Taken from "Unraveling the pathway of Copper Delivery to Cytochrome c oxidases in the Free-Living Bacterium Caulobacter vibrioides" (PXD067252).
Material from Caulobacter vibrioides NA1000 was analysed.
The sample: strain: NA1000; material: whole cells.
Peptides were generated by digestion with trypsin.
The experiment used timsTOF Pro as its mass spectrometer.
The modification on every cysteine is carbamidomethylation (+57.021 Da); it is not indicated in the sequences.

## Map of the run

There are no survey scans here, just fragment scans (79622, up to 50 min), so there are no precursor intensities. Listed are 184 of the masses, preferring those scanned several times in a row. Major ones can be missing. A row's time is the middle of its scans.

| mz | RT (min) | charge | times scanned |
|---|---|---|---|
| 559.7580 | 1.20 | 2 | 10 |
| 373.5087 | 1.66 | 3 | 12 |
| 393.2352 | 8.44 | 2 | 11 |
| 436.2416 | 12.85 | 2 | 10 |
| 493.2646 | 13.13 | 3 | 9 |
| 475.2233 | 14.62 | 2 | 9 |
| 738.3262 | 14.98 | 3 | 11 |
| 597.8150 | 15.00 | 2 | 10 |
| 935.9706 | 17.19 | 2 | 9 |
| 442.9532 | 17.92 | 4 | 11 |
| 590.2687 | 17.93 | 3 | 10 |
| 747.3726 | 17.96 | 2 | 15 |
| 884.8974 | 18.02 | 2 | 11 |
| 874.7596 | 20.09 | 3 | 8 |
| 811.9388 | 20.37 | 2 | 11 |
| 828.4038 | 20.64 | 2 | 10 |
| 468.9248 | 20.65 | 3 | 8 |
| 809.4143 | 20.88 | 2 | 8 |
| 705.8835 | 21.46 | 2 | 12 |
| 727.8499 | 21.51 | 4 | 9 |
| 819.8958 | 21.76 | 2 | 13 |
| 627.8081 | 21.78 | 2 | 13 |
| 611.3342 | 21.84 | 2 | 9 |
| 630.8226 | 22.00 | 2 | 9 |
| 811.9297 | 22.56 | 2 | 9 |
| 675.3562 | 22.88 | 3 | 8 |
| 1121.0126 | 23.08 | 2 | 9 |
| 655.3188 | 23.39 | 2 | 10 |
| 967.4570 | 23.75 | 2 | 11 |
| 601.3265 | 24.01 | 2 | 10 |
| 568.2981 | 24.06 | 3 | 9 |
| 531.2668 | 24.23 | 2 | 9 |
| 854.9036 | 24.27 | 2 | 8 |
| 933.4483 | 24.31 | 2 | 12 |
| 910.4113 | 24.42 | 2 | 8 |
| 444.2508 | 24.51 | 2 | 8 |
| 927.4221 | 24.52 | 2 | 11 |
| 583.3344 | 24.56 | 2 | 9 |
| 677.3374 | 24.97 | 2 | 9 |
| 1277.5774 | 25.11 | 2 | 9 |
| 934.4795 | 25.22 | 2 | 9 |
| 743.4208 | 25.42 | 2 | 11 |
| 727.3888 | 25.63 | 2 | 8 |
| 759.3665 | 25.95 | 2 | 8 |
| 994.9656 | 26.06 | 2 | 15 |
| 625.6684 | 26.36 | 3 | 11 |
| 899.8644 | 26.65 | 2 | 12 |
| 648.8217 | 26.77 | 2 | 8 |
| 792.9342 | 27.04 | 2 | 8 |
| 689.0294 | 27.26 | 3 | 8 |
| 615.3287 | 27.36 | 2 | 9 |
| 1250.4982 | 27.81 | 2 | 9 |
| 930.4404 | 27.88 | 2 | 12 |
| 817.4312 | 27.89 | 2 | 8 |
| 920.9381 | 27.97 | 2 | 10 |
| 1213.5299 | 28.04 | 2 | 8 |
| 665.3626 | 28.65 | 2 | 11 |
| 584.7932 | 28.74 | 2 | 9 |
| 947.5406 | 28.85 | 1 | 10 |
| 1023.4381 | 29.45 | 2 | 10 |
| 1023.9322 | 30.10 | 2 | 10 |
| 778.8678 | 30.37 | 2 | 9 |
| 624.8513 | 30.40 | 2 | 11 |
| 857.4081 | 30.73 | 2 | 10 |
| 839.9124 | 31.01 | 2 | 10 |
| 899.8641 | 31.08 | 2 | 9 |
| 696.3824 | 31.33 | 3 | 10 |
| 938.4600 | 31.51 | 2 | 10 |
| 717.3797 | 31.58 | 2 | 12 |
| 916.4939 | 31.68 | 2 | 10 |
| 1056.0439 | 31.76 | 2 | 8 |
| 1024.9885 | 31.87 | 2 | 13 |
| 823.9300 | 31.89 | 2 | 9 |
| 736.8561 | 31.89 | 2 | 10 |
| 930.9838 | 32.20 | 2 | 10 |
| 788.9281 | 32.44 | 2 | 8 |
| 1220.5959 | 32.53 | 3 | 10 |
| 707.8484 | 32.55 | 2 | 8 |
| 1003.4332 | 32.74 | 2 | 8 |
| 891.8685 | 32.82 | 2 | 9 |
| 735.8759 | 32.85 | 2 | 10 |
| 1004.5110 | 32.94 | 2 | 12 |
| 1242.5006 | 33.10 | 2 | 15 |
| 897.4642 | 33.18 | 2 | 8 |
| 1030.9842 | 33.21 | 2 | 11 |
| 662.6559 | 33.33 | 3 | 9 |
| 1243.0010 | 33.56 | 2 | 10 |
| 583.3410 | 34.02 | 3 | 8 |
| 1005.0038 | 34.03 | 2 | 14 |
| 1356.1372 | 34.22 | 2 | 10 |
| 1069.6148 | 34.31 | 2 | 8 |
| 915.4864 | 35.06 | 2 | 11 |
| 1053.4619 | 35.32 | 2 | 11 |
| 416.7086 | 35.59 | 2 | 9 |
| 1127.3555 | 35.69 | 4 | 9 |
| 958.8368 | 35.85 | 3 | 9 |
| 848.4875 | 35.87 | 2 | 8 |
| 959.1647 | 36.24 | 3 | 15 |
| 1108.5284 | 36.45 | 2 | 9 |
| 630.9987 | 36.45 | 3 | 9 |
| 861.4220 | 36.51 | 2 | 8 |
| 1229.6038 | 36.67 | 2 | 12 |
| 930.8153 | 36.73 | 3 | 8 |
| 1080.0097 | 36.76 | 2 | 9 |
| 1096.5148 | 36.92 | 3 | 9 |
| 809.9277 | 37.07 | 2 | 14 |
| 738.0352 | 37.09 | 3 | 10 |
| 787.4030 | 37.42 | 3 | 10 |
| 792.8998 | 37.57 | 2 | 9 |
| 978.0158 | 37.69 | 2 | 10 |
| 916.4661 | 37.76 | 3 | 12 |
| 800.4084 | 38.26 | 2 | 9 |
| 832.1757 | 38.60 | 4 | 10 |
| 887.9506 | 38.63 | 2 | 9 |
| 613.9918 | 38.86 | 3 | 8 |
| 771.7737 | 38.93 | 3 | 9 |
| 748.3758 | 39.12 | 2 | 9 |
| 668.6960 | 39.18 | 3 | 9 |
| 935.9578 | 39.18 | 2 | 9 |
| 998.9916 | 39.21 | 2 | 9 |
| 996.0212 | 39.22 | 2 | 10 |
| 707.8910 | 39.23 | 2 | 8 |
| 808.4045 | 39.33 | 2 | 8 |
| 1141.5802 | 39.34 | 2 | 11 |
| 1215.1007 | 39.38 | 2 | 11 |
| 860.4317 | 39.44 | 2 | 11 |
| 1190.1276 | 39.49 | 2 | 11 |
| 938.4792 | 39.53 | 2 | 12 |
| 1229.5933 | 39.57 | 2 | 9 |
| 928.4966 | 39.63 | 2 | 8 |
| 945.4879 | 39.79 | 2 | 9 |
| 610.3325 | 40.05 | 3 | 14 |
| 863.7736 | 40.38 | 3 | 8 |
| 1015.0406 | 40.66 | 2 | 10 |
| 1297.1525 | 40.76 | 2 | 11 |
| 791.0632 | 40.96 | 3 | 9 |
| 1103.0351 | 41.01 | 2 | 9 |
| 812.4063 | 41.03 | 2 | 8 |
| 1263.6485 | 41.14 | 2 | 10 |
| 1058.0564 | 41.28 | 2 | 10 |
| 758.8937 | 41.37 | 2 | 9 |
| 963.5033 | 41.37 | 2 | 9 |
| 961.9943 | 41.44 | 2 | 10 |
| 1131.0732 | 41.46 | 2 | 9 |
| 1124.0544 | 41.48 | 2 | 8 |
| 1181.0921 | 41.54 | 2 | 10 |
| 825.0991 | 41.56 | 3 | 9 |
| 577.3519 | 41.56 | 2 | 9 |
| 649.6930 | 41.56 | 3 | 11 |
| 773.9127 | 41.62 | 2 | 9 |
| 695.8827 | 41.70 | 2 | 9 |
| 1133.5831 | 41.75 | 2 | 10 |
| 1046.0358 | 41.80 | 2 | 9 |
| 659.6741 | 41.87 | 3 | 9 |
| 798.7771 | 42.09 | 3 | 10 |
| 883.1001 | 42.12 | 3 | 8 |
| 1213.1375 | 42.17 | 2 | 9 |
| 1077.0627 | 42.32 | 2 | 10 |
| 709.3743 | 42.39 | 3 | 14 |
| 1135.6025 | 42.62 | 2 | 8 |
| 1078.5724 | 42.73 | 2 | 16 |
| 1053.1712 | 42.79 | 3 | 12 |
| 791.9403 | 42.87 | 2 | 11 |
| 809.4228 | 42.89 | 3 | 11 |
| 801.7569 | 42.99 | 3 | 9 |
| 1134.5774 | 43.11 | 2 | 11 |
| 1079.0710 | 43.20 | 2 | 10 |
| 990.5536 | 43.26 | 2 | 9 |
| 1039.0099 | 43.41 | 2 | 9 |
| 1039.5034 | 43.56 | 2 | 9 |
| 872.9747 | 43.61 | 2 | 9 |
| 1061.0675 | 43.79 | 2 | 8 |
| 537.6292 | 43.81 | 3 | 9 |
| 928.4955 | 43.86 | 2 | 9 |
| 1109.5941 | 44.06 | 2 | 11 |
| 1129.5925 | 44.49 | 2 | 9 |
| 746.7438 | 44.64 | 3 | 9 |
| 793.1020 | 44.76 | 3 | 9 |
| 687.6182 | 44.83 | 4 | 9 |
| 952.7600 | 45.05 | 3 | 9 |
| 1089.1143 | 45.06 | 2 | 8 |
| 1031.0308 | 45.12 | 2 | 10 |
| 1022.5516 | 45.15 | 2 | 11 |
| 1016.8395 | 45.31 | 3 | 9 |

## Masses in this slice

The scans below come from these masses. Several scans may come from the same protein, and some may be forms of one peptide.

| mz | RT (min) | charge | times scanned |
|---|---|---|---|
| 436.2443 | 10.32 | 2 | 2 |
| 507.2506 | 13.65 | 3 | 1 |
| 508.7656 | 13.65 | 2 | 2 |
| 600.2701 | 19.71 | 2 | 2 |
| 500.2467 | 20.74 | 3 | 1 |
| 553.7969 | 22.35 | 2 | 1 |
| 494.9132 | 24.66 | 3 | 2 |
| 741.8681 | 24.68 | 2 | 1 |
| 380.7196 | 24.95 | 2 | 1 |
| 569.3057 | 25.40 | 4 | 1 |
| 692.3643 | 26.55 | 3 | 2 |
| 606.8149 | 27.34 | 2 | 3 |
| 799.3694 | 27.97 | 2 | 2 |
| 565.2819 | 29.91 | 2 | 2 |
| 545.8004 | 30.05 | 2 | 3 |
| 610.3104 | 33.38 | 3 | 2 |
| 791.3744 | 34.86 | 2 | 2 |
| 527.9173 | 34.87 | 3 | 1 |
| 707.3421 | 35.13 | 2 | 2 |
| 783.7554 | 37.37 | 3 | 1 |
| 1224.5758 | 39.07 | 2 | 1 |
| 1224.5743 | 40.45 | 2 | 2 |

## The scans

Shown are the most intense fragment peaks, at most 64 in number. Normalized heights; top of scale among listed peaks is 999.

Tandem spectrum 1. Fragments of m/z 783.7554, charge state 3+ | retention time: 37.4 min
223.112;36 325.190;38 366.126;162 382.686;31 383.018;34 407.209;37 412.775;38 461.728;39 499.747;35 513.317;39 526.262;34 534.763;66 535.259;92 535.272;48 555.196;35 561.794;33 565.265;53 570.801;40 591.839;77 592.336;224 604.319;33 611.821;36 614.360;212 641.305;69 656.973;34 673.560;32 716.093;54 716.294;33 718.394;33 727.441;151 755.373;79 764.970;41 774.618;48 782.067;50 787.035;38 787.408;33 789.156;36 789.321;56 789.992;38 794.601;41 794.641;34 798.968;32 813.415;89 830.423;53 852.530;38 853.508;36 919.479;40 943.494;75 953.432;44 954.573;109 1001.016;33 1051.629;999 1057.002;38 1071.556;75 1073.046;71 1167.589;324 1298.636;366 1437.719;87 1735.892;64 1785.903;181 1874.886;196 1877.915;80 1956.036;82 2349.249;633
Possible sequences:
1. FKDQGVHANAVMPGGILTPLQR	90%
From: Probable oxidoreductase (CCNA_00403, A0A0H3C6R5)
Assignments: 1051.629 = y10, 2349.249 = precursor, 1298.636 = b12, 1167.589 = b11, 614.360 = y5, 727.441 = y6, 954.573 = y9, 755.373 = b15^2, 591.839 = y11^2, 641.305 = b12-NH3^2, 534.763 = b10^2, 1735.892 = b17, 513.317 = y4, 325.190 = int. PGGI

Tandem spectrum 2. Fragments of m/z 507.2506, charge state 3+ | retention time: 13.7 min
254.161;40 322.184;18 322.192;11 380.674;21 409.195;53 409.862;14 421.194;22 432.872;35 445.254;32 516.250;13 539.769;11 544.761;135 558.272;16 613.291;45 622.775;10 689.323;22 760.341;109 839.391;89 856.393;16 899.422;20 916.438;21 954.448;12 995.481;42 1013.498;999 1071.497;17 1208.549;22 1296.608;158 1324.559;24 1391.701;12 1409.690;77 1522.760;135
Possible sequences:
1. (+42.01)-M(+15.99)LGRDERPCVTK	90%
From: Uncharacterized protein (CCNA_00643, A0A0H3C487)
Assignments: 1013.498 = b8, 760.341 = b6, 613.291 = b5-H2O, 995.481 = b8-H2O, 916.438 = b7, 380.674 = b6^2, 899.422 = b7-NH3

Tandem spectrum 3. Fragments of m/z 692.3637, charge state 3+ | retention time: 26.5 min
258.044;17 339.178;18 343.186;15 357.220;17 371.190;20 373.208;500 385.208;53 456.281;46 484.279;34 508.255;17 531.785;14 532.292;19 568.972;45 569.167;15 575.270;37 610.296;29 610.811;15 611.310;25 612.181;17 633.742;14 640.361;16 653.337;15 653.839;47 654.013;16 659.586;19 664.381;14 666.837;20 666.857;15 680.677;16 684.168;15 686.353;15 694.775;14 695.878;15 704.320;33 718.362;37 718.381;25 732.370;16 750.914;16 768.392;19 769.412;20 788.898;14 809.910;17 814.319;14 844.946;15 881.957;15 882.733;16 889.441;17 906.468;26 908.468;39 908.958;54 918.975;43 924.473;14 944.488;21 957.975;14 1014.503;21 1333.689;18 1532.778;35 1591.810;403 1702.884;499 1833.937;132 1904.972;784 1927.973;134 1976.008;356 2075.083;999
Possible sequences:
1. VAAELGVEHRPVIESDPEK	99%
From: Response regulator PleD (pleD, B8GZM2)
Assignments: 2075.083 = precursor, 1904.972 = y17, 373.208 = y3, 1702.884 = b16, 1591.810 = y14, 1976.008 = y18, 1833.937 = y16, 908.958 = y16-NH3^2, 385.208 = int. AAEL, 653.839 = y11^2, 456.281 = a5, 908.468 = y16-H2O^2, 718.362 = y12^2, 575.270 = y5, 484.279 = b5, 704.320 = y6, 906.468 = b9, 944.488 = y17-NH3^2, 769.412 = b8, 371.190 = b4, 640.361 = b7, 750.914 = b14^2, 686.353 = precursor-H2O^3, 531.785 = b10^2

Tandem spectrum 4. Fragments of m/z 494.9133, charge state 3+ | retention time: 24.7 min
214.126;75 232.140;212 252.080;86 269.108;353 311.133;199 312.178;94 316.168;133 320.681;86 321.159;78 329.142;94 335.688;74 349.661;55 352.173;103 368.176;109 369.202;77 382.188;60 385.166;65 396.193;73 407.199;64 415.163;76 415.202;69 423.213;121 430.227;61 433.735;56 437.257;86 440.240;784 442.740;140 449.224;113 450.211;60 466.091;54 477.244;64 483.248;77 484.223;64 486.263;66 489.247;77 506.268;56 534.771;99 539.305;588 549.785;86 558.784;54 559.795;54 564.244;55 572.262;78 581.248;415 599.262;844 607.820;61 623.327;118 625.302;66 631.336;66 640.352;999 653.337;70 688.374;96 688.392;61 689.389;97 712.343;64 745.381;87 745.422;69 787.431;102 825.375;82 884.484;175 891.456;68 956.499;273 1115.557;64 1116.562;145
Possible sequences:
1. MHVSGSPFTVAHGR	99%
From: Response regulator PleD (pleD, B8GZM2)
Assignments: 640.352 = y6, 599.262 = b6, 440.240 = y4, 539.305 = y5, 581.248 = b6-H2O, 269.108 = b2, 232.140 = y2, 884.484 = y8, 442.740 = y8^2, 423.213 = y4-NH3, 623.327 = y6-NH3, 368.176 = b3, 352.173 = y3-NH3, 787.431 = y7, 320.681 = y6^2, 825.375 = b8-H2O, 369.202 = y3, 489.247 = precursor-NH3^3, 486.263 = y9^2, 477.244 = y9-H2O^2, 1115.557 = y11, 607.820 = y12^2, 433.735 = y8-H2O^2

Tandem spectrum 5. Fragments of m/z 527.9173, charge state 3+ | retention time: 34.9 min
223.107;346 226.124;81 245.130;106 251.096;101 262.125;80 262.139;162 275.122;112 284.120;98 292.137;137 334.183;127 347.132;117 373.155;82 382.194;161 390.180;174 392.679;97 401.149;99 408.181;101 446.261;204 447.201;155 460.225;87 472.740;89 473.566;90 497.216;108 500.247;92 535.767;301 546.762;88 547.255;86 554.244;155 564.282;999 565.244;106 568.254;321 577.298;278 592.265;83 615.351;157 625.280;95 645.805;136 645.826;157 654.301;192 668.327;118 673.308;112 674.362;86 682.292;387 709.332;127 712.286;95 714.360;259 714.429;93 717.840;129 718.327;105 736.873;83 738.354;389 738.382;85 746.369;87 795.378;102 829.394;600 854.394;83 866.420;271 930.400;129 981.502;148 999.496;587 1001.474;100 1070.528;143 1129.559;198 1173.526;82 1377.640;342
Possible sequences:
1. FGSYGAGIDHMLADK	99%
From: Uncharacterized protein (CCNA_00499, A0A0H3C4U1)
Assignments: 564.282 = y11^2, 829.394 = y7, 999.496 = y9, 1377.640 = y13, 535.767 = y10^2, 577.298 = y5, 714.360 = y6, 446.261 = y4, 262.139 = y2, 1070.528 = y10, 645.805 = y12^2, 717.840 = y14^2, 709.332 = y14-NH3^2, 497.216 = int. IDHM, 245.130 = int. ML, 565.244 = b6-H2O, 718.327 = b14^2, 625.280 = b12^2, 500.247 = y9^2

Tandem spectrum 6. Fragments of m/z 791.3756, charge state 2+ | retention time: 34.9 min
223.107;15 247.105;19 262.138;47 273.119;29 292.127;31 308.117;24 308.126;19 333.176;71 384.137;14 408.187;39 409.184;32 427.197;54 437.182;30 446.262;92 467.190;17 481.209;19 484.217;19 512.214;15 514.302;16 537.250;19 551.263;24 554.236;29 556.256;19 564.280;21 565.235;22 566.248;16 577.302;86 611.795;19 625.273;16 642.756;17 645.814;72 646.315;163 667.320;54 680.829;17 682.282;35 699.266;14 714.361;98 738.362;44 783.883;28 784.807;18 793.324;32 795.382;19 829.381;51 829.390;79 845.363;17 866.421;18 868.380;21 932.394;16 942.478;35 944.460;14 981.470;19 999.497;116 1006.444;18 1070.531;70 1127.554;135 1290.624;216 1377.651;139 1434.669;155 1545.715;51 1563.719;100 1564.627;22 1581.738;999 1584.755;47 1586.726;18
Same neutral mass as scan 5, in a different charge state and at about the same time. Shared peaks include scan 5's y5, y6, y7, y9, y10, y11^2, y12^2 and y13.
Possible sequences:
1. FGSYGAGIDHMLADK	99%
From: Uncharacterized protein (CCNA_00499, A0A0H3C4U1)
Assignments: 1581.738 = precursor, 1290.624 = y12, 1434.669 = y14, 1377.651 = y13, 1127.554 = y11, 999.497 = y9, 714.361 = y6, 446.262 = y4, 577.302 = y5, 829.390 = y7, 645.814 = y12^2, 333.176 = y3, 1070.531 = y10, 262.138 = y2, 942.478 = y8, 292.127 = b3, 437.182 = b4-H2O, 565.235 = b6-H2O, 868.380 = b9, 564.280 = y11^2, 308.126 = int. GSY, 484.217 = a5, 512.214 = b5, 384.137 = int. DHM

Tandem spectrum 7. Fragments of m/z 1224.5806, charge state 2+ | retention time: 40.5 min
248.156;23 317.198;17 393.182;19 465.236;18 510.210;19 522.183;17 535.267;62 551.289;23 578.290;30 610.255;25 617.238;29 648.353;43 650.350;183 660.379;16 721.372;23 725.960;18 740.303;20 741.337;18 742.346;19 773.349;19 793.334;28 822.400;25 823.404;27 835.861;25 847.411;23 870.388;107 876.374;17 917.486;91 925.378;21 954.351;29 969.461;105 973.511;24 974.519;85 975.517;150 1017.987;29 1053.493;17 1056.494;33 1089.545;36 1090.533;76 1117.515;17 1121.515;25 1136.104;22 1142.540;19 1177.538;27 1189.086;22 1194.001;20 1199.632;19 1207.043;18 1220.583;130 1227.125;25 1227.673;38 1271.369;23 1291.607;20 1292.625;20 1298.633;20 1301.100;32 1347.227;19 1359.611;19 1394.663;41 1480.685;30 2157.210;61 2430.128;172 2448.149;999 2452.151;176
Possible sequences:
1. LTAEYYEVSTAMDGPTALAM(+15.99)AAR	99%
From: Response regulator PleD (pleD, B8GZM2)
Assignments: 2448.149 = precursor, 1220.583 = y12, 870.388 = b7, 969.461 = b8, 917.486 = y9, 974.519 = y10, 535.267 = y5, 648.353 = y6, 1089.545 = y11, 1056.494 = b9, 578.290 = b5, 1291.607 = y13, 1359.611 = b12, 741.337 = b6, 317.198 = y3, 1117.515 = y21^2

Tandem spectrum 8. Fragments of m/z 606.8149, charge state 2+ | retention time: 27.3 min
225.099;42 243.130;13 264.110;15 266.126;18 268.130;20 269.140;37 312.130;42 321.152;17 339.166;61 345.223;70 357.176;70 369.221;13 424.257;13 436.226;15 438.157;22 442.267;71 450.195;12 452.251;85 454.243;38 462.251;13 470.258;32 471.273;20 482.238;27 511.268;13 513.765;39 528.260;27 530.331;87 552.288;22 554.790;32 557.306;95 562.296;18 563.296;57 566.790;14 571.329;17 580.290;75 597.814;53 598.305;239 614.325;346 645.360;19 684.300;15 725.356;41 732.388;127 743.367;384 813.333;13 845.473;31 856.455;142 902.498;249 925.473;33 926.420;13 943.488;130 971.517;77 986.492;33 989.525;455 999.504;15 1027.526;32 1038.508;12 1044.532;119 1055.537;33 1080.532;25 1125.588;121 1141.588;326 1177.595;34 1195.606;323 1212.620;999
Possible sequences:
1. APTSIEGPDGLR	99%
From: Uncharacterized protein (CCNA_00499, A0A0H3C4U1)
Assignments: 1212.620 = precursor, 743.367 = y7, 614.325 = y6, 1141.588 = y11, 598.305 = precursor-NH3^2, 856.455 = y8, 943.488 = y9, 1044.532 = y10, 557.306 = y5, 452.251 = b5-H2O, 442.267 = a5, 345.223 = y3, 357.176 = b4, 339.166 = b4-H2O, 597.814 = precursor-H2O^2, 725.356 = y7-H2O, 513.765 = y10-H2O^2, 925.473 = y9-H2O, 470.258 = b5, 562.296 = y11-H2O^2, 1038.508 = b11
Likely interfering peptide: SHSGISDELLR [z=2] - 225.099 = b2, 312.130 = b3, 482.238 = b5, 530.331 = y4, 645.360 = y5, 732.388 = y6, 813.333 = b8, 845.473 = y7, 902.498 = y8, 926.420 = b9, 989.525 = y9

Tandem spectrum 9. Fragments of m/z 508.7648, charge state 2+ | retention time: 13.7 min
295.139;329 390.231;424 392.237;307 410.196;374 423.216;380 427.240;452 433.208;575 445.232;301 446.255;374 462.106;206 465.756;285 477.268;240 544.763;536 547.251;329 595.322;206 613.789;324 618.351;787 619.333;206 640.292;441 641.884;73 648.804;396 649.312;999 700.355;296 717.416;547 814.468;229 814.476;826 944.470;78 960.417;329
Possible sequences: unknown

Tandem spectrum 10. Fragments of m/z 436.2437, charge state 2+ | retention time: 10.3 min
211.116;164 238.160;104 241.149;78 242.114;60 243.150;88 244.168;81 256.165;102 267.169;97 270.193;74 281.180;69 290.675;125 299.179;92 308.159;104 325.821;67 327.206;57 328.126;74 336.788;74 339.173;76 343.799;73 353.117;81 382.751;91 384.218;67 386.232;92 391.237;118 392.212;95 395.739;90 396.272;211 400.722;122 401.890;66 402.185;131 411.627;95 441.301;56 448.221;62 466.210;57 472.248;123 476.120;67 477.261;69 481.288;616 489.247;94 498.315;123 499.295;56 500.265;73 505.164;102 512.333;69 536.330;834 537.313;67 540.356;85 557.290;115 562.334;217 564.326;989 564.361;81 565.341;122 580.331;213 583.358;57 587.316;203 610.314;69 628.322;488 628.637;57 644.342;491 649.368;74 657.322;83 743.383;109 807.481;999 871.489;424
Possible sequences:
1. ARPVGM(+15.99)PK	99%
From: NAD/NADH-dependent eicosanoid dehydrogenase (CCNA_02095, A0A0H3C864)
Assignments: 564.326 = b6-CH4SO, 481.288 = b5, 644.342 = y6, 628.322 = b6, 211.116 = b2-NH3, 400.722 = y7^2, 392.212 = y7-NH3^2, 244.168 = y2, 241.149 = b5^2, 610.314 = b6-H2O, 448.221 = y4

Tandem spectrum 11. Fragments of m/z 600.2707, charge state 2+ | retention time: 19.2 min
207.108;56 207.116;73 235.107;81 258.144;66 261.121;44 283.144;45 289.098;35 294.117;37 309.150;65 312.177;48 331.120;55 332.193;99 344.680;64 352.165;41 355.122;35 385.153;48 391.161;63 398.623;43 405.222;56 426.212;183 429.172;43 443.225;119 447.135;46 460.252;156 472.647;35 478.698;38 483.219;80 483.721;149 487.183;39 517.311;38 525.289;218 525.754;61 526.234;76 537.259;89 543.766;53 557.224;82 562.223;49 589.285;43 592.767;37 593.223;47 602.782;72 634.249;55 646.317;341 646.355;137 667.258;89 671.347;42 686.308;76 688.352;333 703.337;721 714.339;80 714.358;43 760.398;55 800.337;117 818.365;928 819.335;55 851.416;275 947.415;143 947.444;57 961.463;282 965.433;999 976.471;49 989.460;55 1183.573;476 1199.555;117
Possible sequences: unassigned

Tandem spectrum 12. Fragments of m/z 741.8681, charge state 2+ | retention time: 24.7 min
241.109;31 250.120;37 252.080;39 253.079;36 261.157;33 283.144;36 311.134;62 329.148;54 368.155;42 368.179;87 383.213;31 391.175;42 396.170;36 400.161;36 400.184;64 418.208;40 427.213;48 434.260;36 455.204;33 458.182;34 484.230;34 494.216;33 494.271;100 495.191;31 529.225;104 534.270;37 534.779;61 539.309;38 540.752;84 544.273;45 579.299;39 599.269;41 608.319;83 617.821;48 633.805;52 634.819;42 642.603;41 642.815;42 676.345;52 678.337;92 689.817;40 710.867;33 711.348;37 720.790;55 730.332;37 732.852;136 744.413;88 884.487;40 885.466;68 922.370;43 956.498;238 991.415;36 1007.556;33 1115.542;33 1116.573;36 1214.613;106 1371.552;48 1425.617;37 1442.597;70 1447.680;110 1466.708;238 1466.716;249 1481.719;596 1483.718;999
Same neutral mass as scan 4, at another charge and at about the same time. The peaks in common include that scan's b3, b6, y5, y8 and y11.
Possible sequences:
1. MHVSGSPFTVAHGR	90%
From: Response regulator PleD (pleD, B8GZM2)
Assignments: 732.852 = precursor-H2O^2, 1214.613 = y12, 368.179 = b3, 676.345 = y13^2, 427.213 = a4, 599.269 = b6, 884.487 = y8, 539.309 = y5, 455.204 = b4, 494.216 = b5-H2O, 1115.542 = y11, 241.109 = a2
Likely interfering peptide: EAQAEPDLHGVYR [z=2] - 329.148 = b3, 400.184 = b4, 494.271 = y4, 529.225 = b5, 744.413 = y6, 956.498 = y8

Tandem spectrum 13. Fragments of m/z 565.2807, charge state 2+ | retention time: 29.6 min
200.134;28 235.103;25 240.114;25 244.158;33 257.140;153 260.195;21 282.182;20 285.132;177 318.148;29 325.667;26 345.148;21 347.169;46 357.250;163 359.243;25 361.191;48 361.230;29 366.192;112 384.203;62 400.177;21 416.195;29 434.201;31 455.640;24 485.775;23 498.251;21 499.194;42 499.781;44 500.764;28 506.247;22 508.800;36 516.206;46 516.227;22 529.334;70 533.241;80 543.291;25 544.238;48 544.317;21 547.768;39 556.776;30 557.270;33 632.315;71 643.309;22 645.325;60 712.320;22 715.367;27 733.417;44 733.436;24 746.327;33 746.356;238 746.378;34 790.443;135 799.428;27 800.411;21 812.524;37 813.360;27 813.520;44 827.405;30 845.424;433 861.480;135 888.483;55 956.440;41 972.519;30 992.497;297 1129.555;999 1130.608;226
Possible sequences:
1. HFVNVWGDR	99%
From: Probable oxidoreductase (CCNA_00403, A0A0H3C6R5)
Assignments: 1129.555 = precursor, 845.424 = y7, 992.497 = y8, 746.356 = y6, 285.132 = b2, 257.140 = a2, 366.192 = b3-H2O, 533.241 = y4, 632.315 = y5, 384.203 = b3, 347.169 = y3, 827.405 = y7-H2O, 556.776 = precursor-NH3^2, 516.227 = y4-NH3, 498.251 = b4

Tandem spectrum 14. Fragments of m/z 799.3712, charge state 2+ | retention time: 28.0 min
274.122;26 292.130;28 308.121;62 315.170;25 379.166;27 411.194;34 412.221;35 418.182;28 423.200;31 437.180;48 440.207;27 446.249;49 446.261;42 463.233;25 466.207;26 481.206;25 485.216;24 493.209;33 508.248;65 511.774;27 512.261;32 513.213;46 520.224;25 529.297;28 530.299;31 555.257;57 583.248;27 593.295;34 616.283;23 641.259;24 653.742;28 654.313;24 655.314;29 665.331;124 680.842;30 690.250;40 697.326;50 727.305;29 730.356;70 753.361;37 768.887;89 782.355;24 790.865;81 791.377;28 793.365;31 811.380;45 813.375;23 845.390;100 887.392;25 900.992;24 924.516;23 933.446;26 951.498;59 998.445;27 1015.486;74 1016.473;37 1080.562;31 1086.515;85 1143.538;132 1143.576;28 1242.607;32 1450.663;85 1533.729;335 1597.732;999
Relative to scan 6, this peptide measures about 15.99 Da heavier. Recurring here: scan 6's b3 and y4. Shifted by that mass: scan 6's y5 to 593.295, y6 to 730.356, y7 to 845.390, y9 to 1015.486, y10 to 1086.515.
Possible sequences:
1. FGSYGAGIDHM(+15.99)LADK	99%
From: Uncharacterized protein (CCNA_00499, A0A0H3C4U1)
Assignments: 1597.732 = precursor, 1143.538 = y11, 845.390 = y7, 1086.515 = y10, 1450.663 = y14, 790.865 = precursor-NH3^2, 1015.486 = y9, 730.356 = y6, 508.248 = y9^2, 555.257 = a6, 697.326 = y13^2, 437.180 = b4-H2O, 513.213 = int. IDHM(+15.99), 446.261 = y4, 753.361 = b8, 593.295 = y5, 1242.607 = y12-CH4SO, 423.200 = y7^2, 292.130 = b3, 529.297 = y5-CH4SO, 583.248 = b6, 998.445 = y9-NH3, 274.122 = b3-H2O, 315.170 = y3-H2O

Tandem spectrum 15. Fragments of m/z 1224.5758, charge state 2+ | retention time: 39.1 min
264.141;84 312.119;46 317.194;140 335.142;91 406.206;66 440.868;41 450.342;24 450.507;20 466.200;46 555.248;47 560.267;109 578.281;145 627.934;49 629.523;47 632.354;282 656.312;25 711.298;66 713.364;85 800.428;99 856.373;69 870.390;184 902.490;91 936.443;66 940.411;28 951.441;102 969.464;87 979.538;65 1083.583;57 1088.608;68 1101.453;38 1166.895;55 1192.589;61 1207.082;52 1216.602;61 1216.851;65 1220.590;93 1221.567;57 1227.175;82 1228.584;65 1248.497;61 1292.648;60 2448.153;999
Same precursor as scan 7. A modification may sit on another residue here, which would move the fragments between the two sites. Recurring here: scan 7's b5, b7, b8, y3 and y12.
Possible sequences:
1. LTAEYYEVSTAM(+15.99)DGPTALAMAAR	85%
From: Response regulator PleD (pleD, B8GZM2)
Assignments: 2448.153 = precursor, 632.354 = y6, 870.390 = b7, 578.281 = b5, 317.194 = y3, 560.267 = b5-H2O, 951.441 = b8-H2O, 1220.590 = y12, 969.464 = b8, 1228.584 = b11, 555.248 = int. YYEV

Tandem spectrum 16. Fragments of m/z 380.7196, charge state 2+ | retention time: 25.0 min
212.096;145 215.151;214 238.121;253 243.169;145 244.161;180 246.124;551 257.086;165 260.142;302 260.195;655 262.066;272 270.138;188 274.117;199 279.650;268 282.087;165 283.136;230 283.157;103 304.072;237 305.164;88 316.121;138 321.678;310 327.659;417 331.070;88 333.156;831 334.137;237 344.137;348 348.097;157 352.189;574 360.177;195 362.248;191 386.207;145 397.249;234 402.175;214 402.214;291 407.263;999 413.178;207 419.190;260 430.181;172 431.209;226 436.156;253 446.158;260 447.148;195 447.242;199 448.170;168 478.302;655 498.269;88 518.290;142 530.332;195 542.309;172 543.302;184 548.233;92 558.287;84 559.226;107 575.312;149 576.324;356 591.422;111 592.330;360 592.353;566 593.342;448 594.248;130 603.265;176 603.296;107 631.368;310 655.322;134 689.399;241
Possible sequences:
1. APNAFLK	99%
From: NAD/NADH-dependent eicosanoid dehydrogenase (CCNA_02095, A0A0H3C864)
Assignments: 407.263 = y3, 333.156 = int. NAF, 260.195 = y2, 478.302 = y4, 592.353 = y5, 689.399 = y6, 283.136 = b3, 575.312 = y5-NH3, 243.169 = y2-NH3

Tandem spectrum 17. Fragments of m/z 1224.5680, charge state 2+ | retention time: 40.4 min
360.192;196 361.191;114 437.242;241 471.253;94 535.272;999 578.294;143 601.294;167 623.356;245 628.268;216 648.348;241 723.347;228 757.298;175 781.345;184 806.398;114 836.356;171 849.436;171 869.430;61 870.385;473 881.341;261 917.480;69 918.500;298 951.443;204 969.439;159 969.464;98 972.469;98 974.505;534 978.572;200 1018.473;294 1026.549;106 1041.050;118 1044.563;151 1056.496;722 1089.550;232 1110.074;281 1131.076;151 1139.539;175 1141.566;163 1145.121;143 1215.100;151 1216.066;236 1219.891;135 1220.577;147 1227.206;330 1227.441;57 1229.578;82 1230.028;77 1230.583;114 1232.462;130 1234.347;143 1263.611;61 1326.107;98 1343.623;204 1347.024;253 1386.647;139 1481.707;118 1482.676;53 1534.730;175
Same precursor as scan 15. A modification may sit on another residue here, which would move the fragments between the two sites. Recurring here: scan 15's b5, b7, b8 and y12.
Possible sequences:
1. LTAEYYEVSTAMDGPTALAM(+15.99)AAR	90%
From: Response regulator PleD (pleD, B8GZM2)
Assignments: 535.272 = y5, 1056.496 = b9, 974.505 = y10, 870.385 = b7, 648.348 = y6, 1216.066 = precursor-NH3^2, 1089.550 = y11, 723.347 = b6-H2O, 951.443 = b8-H2O, 1139.539 = b10-H2O, 1220.577 = y12, 578.294 = b5, 969.464 = b8, 917.480 = y9

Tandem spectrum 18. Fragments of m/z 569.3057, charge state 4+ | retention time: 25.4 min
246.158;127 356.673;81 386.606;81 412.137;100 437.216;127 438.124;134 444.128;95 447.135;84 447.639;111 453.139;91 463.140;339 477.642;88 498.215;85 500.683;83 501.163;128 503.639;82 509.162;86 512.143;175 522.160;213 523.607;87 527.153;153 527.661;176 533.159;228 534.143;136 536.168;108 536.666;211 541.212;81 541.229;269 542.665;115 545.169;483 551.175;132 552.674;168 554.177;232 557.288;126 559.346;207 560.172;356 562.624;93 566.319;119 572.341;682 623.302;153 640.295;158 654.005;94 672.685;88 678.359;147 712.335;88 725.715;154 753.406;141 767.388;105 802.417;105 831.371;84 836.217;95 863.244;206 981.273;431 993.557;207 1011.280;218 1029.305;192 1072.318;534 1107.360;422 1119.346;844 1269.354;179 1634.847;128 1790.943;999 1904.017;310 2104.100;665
Against scan 3, this peptide measures about 199.12 Da heavier. Shifted by that mass, divided by the ion's charge: that scan's y3 to 572.341 (y5 here), y11^2 to 753.406 (y13^2 here), y14 to 1790.943 (y16 here), y17 to 2104.100 (y19 here).
Possible sequences:
1. VAAELGVEHRPVIESDPEKAK	90%
From: Response regulator PleD (pleD, B8GZM2)
Assignments: 1790.943 = y16, 572.341 = y5, 2104.100 = y19, 1904.017 = y17, 725.715 = y20^3, 678.359 = y18^3, 753.406 = y13^2, 1634.847 = y14

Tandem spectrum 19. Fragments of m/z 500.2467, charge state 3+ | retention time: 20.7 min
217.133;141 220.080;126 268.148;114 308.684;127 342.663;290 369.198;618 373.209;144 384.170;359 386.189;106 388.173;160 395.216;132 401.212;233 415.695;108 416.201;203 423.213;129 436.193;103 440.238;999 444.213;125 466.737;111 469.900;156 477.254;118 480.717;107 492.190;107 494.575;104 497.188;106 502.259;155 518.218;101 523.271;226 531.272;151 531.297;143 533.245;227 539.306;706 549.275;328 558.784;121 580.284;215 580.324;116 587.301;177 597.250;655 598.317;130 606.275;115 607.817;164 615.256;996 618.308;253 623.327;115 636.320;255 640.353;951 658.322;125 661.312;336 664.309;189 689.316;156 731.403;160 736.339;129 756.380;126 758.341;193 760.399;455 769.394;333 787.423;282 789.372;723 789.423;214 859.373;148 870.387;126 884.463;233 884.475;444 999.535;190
Compared with scan 12, this peptide measures about 16.00 Da heavier. Recurring here: scan 12's y5 and y8. Shifted by that mass: scan 12's b3 to 384.170, b6 to 615.256.
Possible sequences:
1. M(+15.99)HVSGSPFTVAHGR	99%
From: Response regulator PleD (pleD, B8GZM2)
Assignments: 440.238 = y4, 615.256 = b6, 640.353 = y6, 539.306 = y5, 597.250 = b6-H2O, 369.198 = y3, 884.475 = y8, 384.170 = b3, 549.275 = y11-H2O^2, 787.423 = y7, 607.817 = y12^2, 859.373 = b8, 423.213 = y4-NH3, 477.254 = y9-H2O^2, 623.327 = y6-NH3, 480.717 = b9^2, 494.575 = precursor-NH3^3

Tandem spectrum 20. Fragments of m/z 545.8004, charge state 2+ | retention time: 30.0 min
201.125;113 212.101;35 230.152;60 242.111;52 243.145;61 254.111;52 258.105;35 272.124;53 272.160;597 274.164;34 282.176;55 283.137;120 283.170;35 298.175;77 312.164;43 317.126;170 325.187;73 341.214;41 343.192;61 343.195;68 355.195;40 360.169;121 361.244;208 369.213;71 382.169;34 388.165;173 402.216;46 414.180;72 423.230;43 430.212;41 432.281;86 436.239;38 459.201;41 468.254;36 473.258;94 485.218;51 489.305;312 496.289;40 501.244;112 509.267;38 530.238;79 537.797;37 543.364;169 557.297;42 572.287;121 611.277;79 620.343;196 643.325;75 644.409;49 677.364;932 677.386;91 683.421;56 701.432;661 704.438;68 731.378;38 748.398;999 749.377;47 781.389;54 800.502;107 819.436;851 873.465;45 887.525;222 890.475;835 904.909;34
Possible sequences:
1. SLAAAGMGAITK	99%
From: NAD/NADH-dependent eicosanoid dehydrogenase (CCNA_02095, A0A0H3C864)
Assignments: 748.398 = y8, 677.364 = y7, 819.436 = y9, 890.475 = y10, 272.160 = b3, 489.305 = y5, 361.244 = y3, 620.343 = y6, 317.126 = int. AGMG, 201.125 = b2, 432.281 = y4, 325.187 = b4-H2O, 343.195 = b4, 230.152 = y2-H2O, 731.378 = y8-NH3

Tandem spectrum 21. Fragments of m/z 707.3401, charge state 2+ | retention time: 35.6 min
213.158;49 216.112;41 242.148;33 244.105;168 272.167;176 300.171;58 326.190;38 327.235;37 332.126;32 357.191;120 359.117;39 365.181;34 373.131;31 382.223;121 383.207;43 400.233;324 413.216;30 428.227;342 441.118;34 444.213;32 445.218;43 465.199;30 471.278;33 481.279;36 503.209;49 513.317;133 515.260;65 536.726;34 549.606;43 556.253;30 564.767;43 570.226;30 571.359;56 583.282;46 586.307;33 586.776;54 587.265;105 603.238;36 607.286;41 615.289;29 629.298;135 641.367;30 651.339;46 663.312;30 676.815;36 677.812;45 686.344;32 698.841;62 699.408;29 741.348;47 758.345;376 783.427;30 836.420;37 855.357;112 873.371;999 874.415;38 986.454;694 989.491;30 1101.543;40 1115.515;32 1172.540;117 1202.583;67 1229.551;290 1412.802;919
Possible sequences:
1. ALGWLDENDQPR	99%
From: Probable oxidoreductase (CCNA_00403, A0A0H3C6R5)
Assignments: 873.371 = y7, 986.454 = y8, 758.345 = y6, 428.227 = b4, 400.233 = y3, 1229.551 = y10, 272.167 = y2, 629.298 = y5, 382.223 = y3-H2O, 357.191 = int. LGW, 1172.540 = y9, 855.357 = y7-H2O, 515.260 = y4, 698.841 = precursor-NH3^2, 300.171 = int. WL, 586.776 = y9^2, 383.207 = y3-NH3, 359.117 = int. DEN, 242.148 = b3, 663.312 = y11-NH3^2, 615.289 = y10^2

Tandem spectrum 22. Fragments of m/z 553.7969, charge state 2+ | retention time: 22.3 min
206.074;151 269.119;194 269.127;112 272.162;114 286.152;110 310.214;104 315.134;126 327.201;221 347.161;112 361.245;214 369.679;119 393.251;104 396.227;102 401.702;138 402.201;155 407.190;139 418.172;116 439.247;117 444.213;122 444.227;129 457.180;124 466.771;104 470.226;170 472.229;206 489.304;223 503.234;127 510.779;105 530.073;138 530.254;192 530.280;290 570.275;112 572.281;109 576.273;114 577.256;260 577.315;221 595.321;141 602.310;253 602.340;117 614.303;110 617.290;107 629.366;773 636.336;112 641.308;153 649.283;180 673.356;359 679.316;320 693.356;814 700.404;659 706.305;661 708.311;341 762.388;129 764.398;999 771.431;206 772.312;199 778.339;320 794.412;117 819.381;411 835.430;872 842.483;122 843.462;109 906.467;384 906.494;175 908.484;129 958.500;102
Relative to scan 20, the neutral mass is about 15.99 Da heavier. Recurring here: scan 20's b3, y3 and y5. Shifted by that mass: scan 20's y6 to 636.336, y7 to 693.356, y8 to 764.398, y9 to 835.430, y10 to 906.467.
Possible sequences:
1. SLAAAGM(+15.99)GAITK	99%
From: NAD/NADH-dependent eicosanoid dehydrogenase (CCNA_02095, A0A0H3C864)
Assignments: 764.398 = y8, 835.430 = y9, 693.356 = y7, 906.467 = y10, 489.304 = y5, 327.201 = int. LAAA, 361.245 = y3, 771.431 = y9-CH4SO, 272.162 = b3, 636.336 = y6, 396.227 = b5-H2O

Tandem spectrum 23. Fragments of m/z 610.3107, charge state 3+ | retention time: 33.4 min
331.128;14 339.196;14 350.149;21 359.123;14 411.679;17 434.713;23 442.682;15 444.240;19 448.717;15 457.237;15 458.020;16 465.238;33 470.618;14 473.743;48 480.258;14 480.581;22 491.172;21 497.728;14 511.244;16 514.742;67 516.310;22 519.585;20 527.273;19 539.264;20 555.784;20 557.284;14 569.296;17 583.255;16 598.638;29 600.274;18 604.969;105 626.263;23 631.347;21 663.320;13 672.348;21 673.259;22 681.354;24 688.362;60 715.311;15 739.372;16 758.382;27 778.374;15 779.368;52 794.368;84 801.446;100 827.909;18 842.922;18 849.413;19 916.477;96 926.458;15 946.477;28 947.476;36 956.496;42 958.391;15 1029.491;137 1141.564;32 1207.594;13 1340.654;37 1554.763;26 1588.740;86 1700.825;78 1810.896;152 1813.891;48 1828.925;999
Possible sequences:
1. KINDTFGHDIGDEVLR	99%
From: Response regulator PleD (pleD, B8GZM2)
Assignments: 1828.925 = precursor, 801.446 = y7, 916.477 = y8, 794.368 = y14^2, 1700.825 = y15, 514.742 = b9^2, 688.362 = y6, 1340.654 = y12-H2O, 1141.564 = b10, 758.382 = b7-H2O, 516.310 = y4, 631.347 = y5, 555.784 = y10^2, 527.273 = y9^2, 827.909 = b15^2, 457.237 = b8^2, 448.717 = b8-NH3^2, 331.128 = int. NDT, 339.196 = b3-NH3

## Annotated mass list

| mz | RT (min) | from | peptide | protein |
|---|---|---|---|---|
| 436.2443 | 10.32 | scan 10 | ARPVGM(+15.99)PK | NAD/NADH-dependent eicosanoid dehydrogenase (A0A0H3C864) |
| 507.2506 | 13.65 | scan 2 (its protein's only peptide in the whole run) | (+42.01)-M(+15.99)LGRDERPCVTK | Uncharacterized protein (A0A0H3C487) (rests on one peptide) |
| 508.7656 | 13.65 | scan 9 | no label | - |
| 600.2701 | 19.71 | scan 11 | no label | - |
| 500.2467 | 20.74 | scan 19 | M(+15.99)HVSGSPFTVAHGR | pleD |
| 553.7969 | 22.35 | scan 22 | SLAAAGM(+15.99)GAITK | NAD/NADH-dependent eicosanoid dehydrogenase (A0A0H3C864) |
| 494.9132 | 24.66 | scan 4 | MHVSGSPFTVAHGR | pleD |
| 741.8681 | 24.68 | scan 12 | MHVSGSPFTVAHGR | pleD |
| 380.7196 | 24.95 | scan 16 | APNAFLK | NAD/NADH-dependent eicosanoid dehydrogenase (A0A0H3C864) |
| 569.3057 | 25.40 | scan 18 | VAAELGVEHRPVIESDPEKAK | pleD |
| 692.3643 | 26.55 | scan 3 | VAAELGVEHRPVIESDPEK | pleD |
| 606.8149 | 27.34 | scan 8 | APTSIEGPDGLR | Uncharacterized protein (A0A0H3C4U1) |
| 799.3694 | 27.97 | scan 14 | FGSYGAGIDHM(+15.99)LADK | Uncharacterized protein (A0A0H3C4U1) |
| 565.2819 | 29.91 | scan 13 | HFVNVWGDR | Probable oxidoreductase (A0A0H3C6R5) |
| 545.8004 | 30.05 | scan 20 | SLAAAGMGAITK | NAD/NADH-dependent eicosanoid dehydrogenase (A0A0H3C864) |
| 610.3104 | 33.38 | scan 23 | KINDTFGHDIGDEVLR | pleD |
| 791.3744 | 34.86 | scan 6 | FGSYGAGIDHMLADK | Uncharacterized protein (A0A0H3C4U1) |
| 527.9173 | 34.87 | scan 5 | FGSYGAGIDHMLADK | Uncharacterized protein (A0A0H3C4U1) |
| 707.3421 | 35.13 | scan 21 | ALGWLDENDQPR | Probable oxidoreductase (A0A0H3C6R5) |
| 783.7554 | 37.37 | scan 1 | FKDQGVHANAVMPGGILTPLQR | Probable oxidoreductase (A0A0H3C6R5) |
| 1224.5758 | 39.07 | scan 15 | LTAEYYEVSTAM(+15.99)DGPTALAMAAR | pleD |
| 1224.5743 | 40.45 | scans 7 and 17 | LTAEYYEVSTAMDGPTALAM(+15.99)AAR | pleD |

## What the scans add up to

- Scans 1, 13 and 21: 3 peptides of Probable oxidoreductase (CCNA_00403, A0A0H3C6R5). These scans cover residues 94-102, 209-230 and 239-250 of its 323 residues.
- Scans 3, 4, 7, 12, 15, 17, 18, 19 and 23: 5 peptides of Response regulator PleD (pleD, B8GZM2). These scans cover residues 22-44, 169-189, 333-348 and 393-406 of its 454 residues.
- Scans 5, 6, 8 and 14: 2 peptides of Uncharacterized protein (CCNA_00499, A0A0H3C4U1). These scans cover residues 34-48 and 103-114 of its 121 residues.
- Scans 10, 16, 20 and 22: 3 peptides of NAD/NADH-dependent eicosanoid dehydrogenase (CCNA_02095, A0A0H3C864). These scans cover residues 11-18, 108-119 and 320-326 of its 341 residues.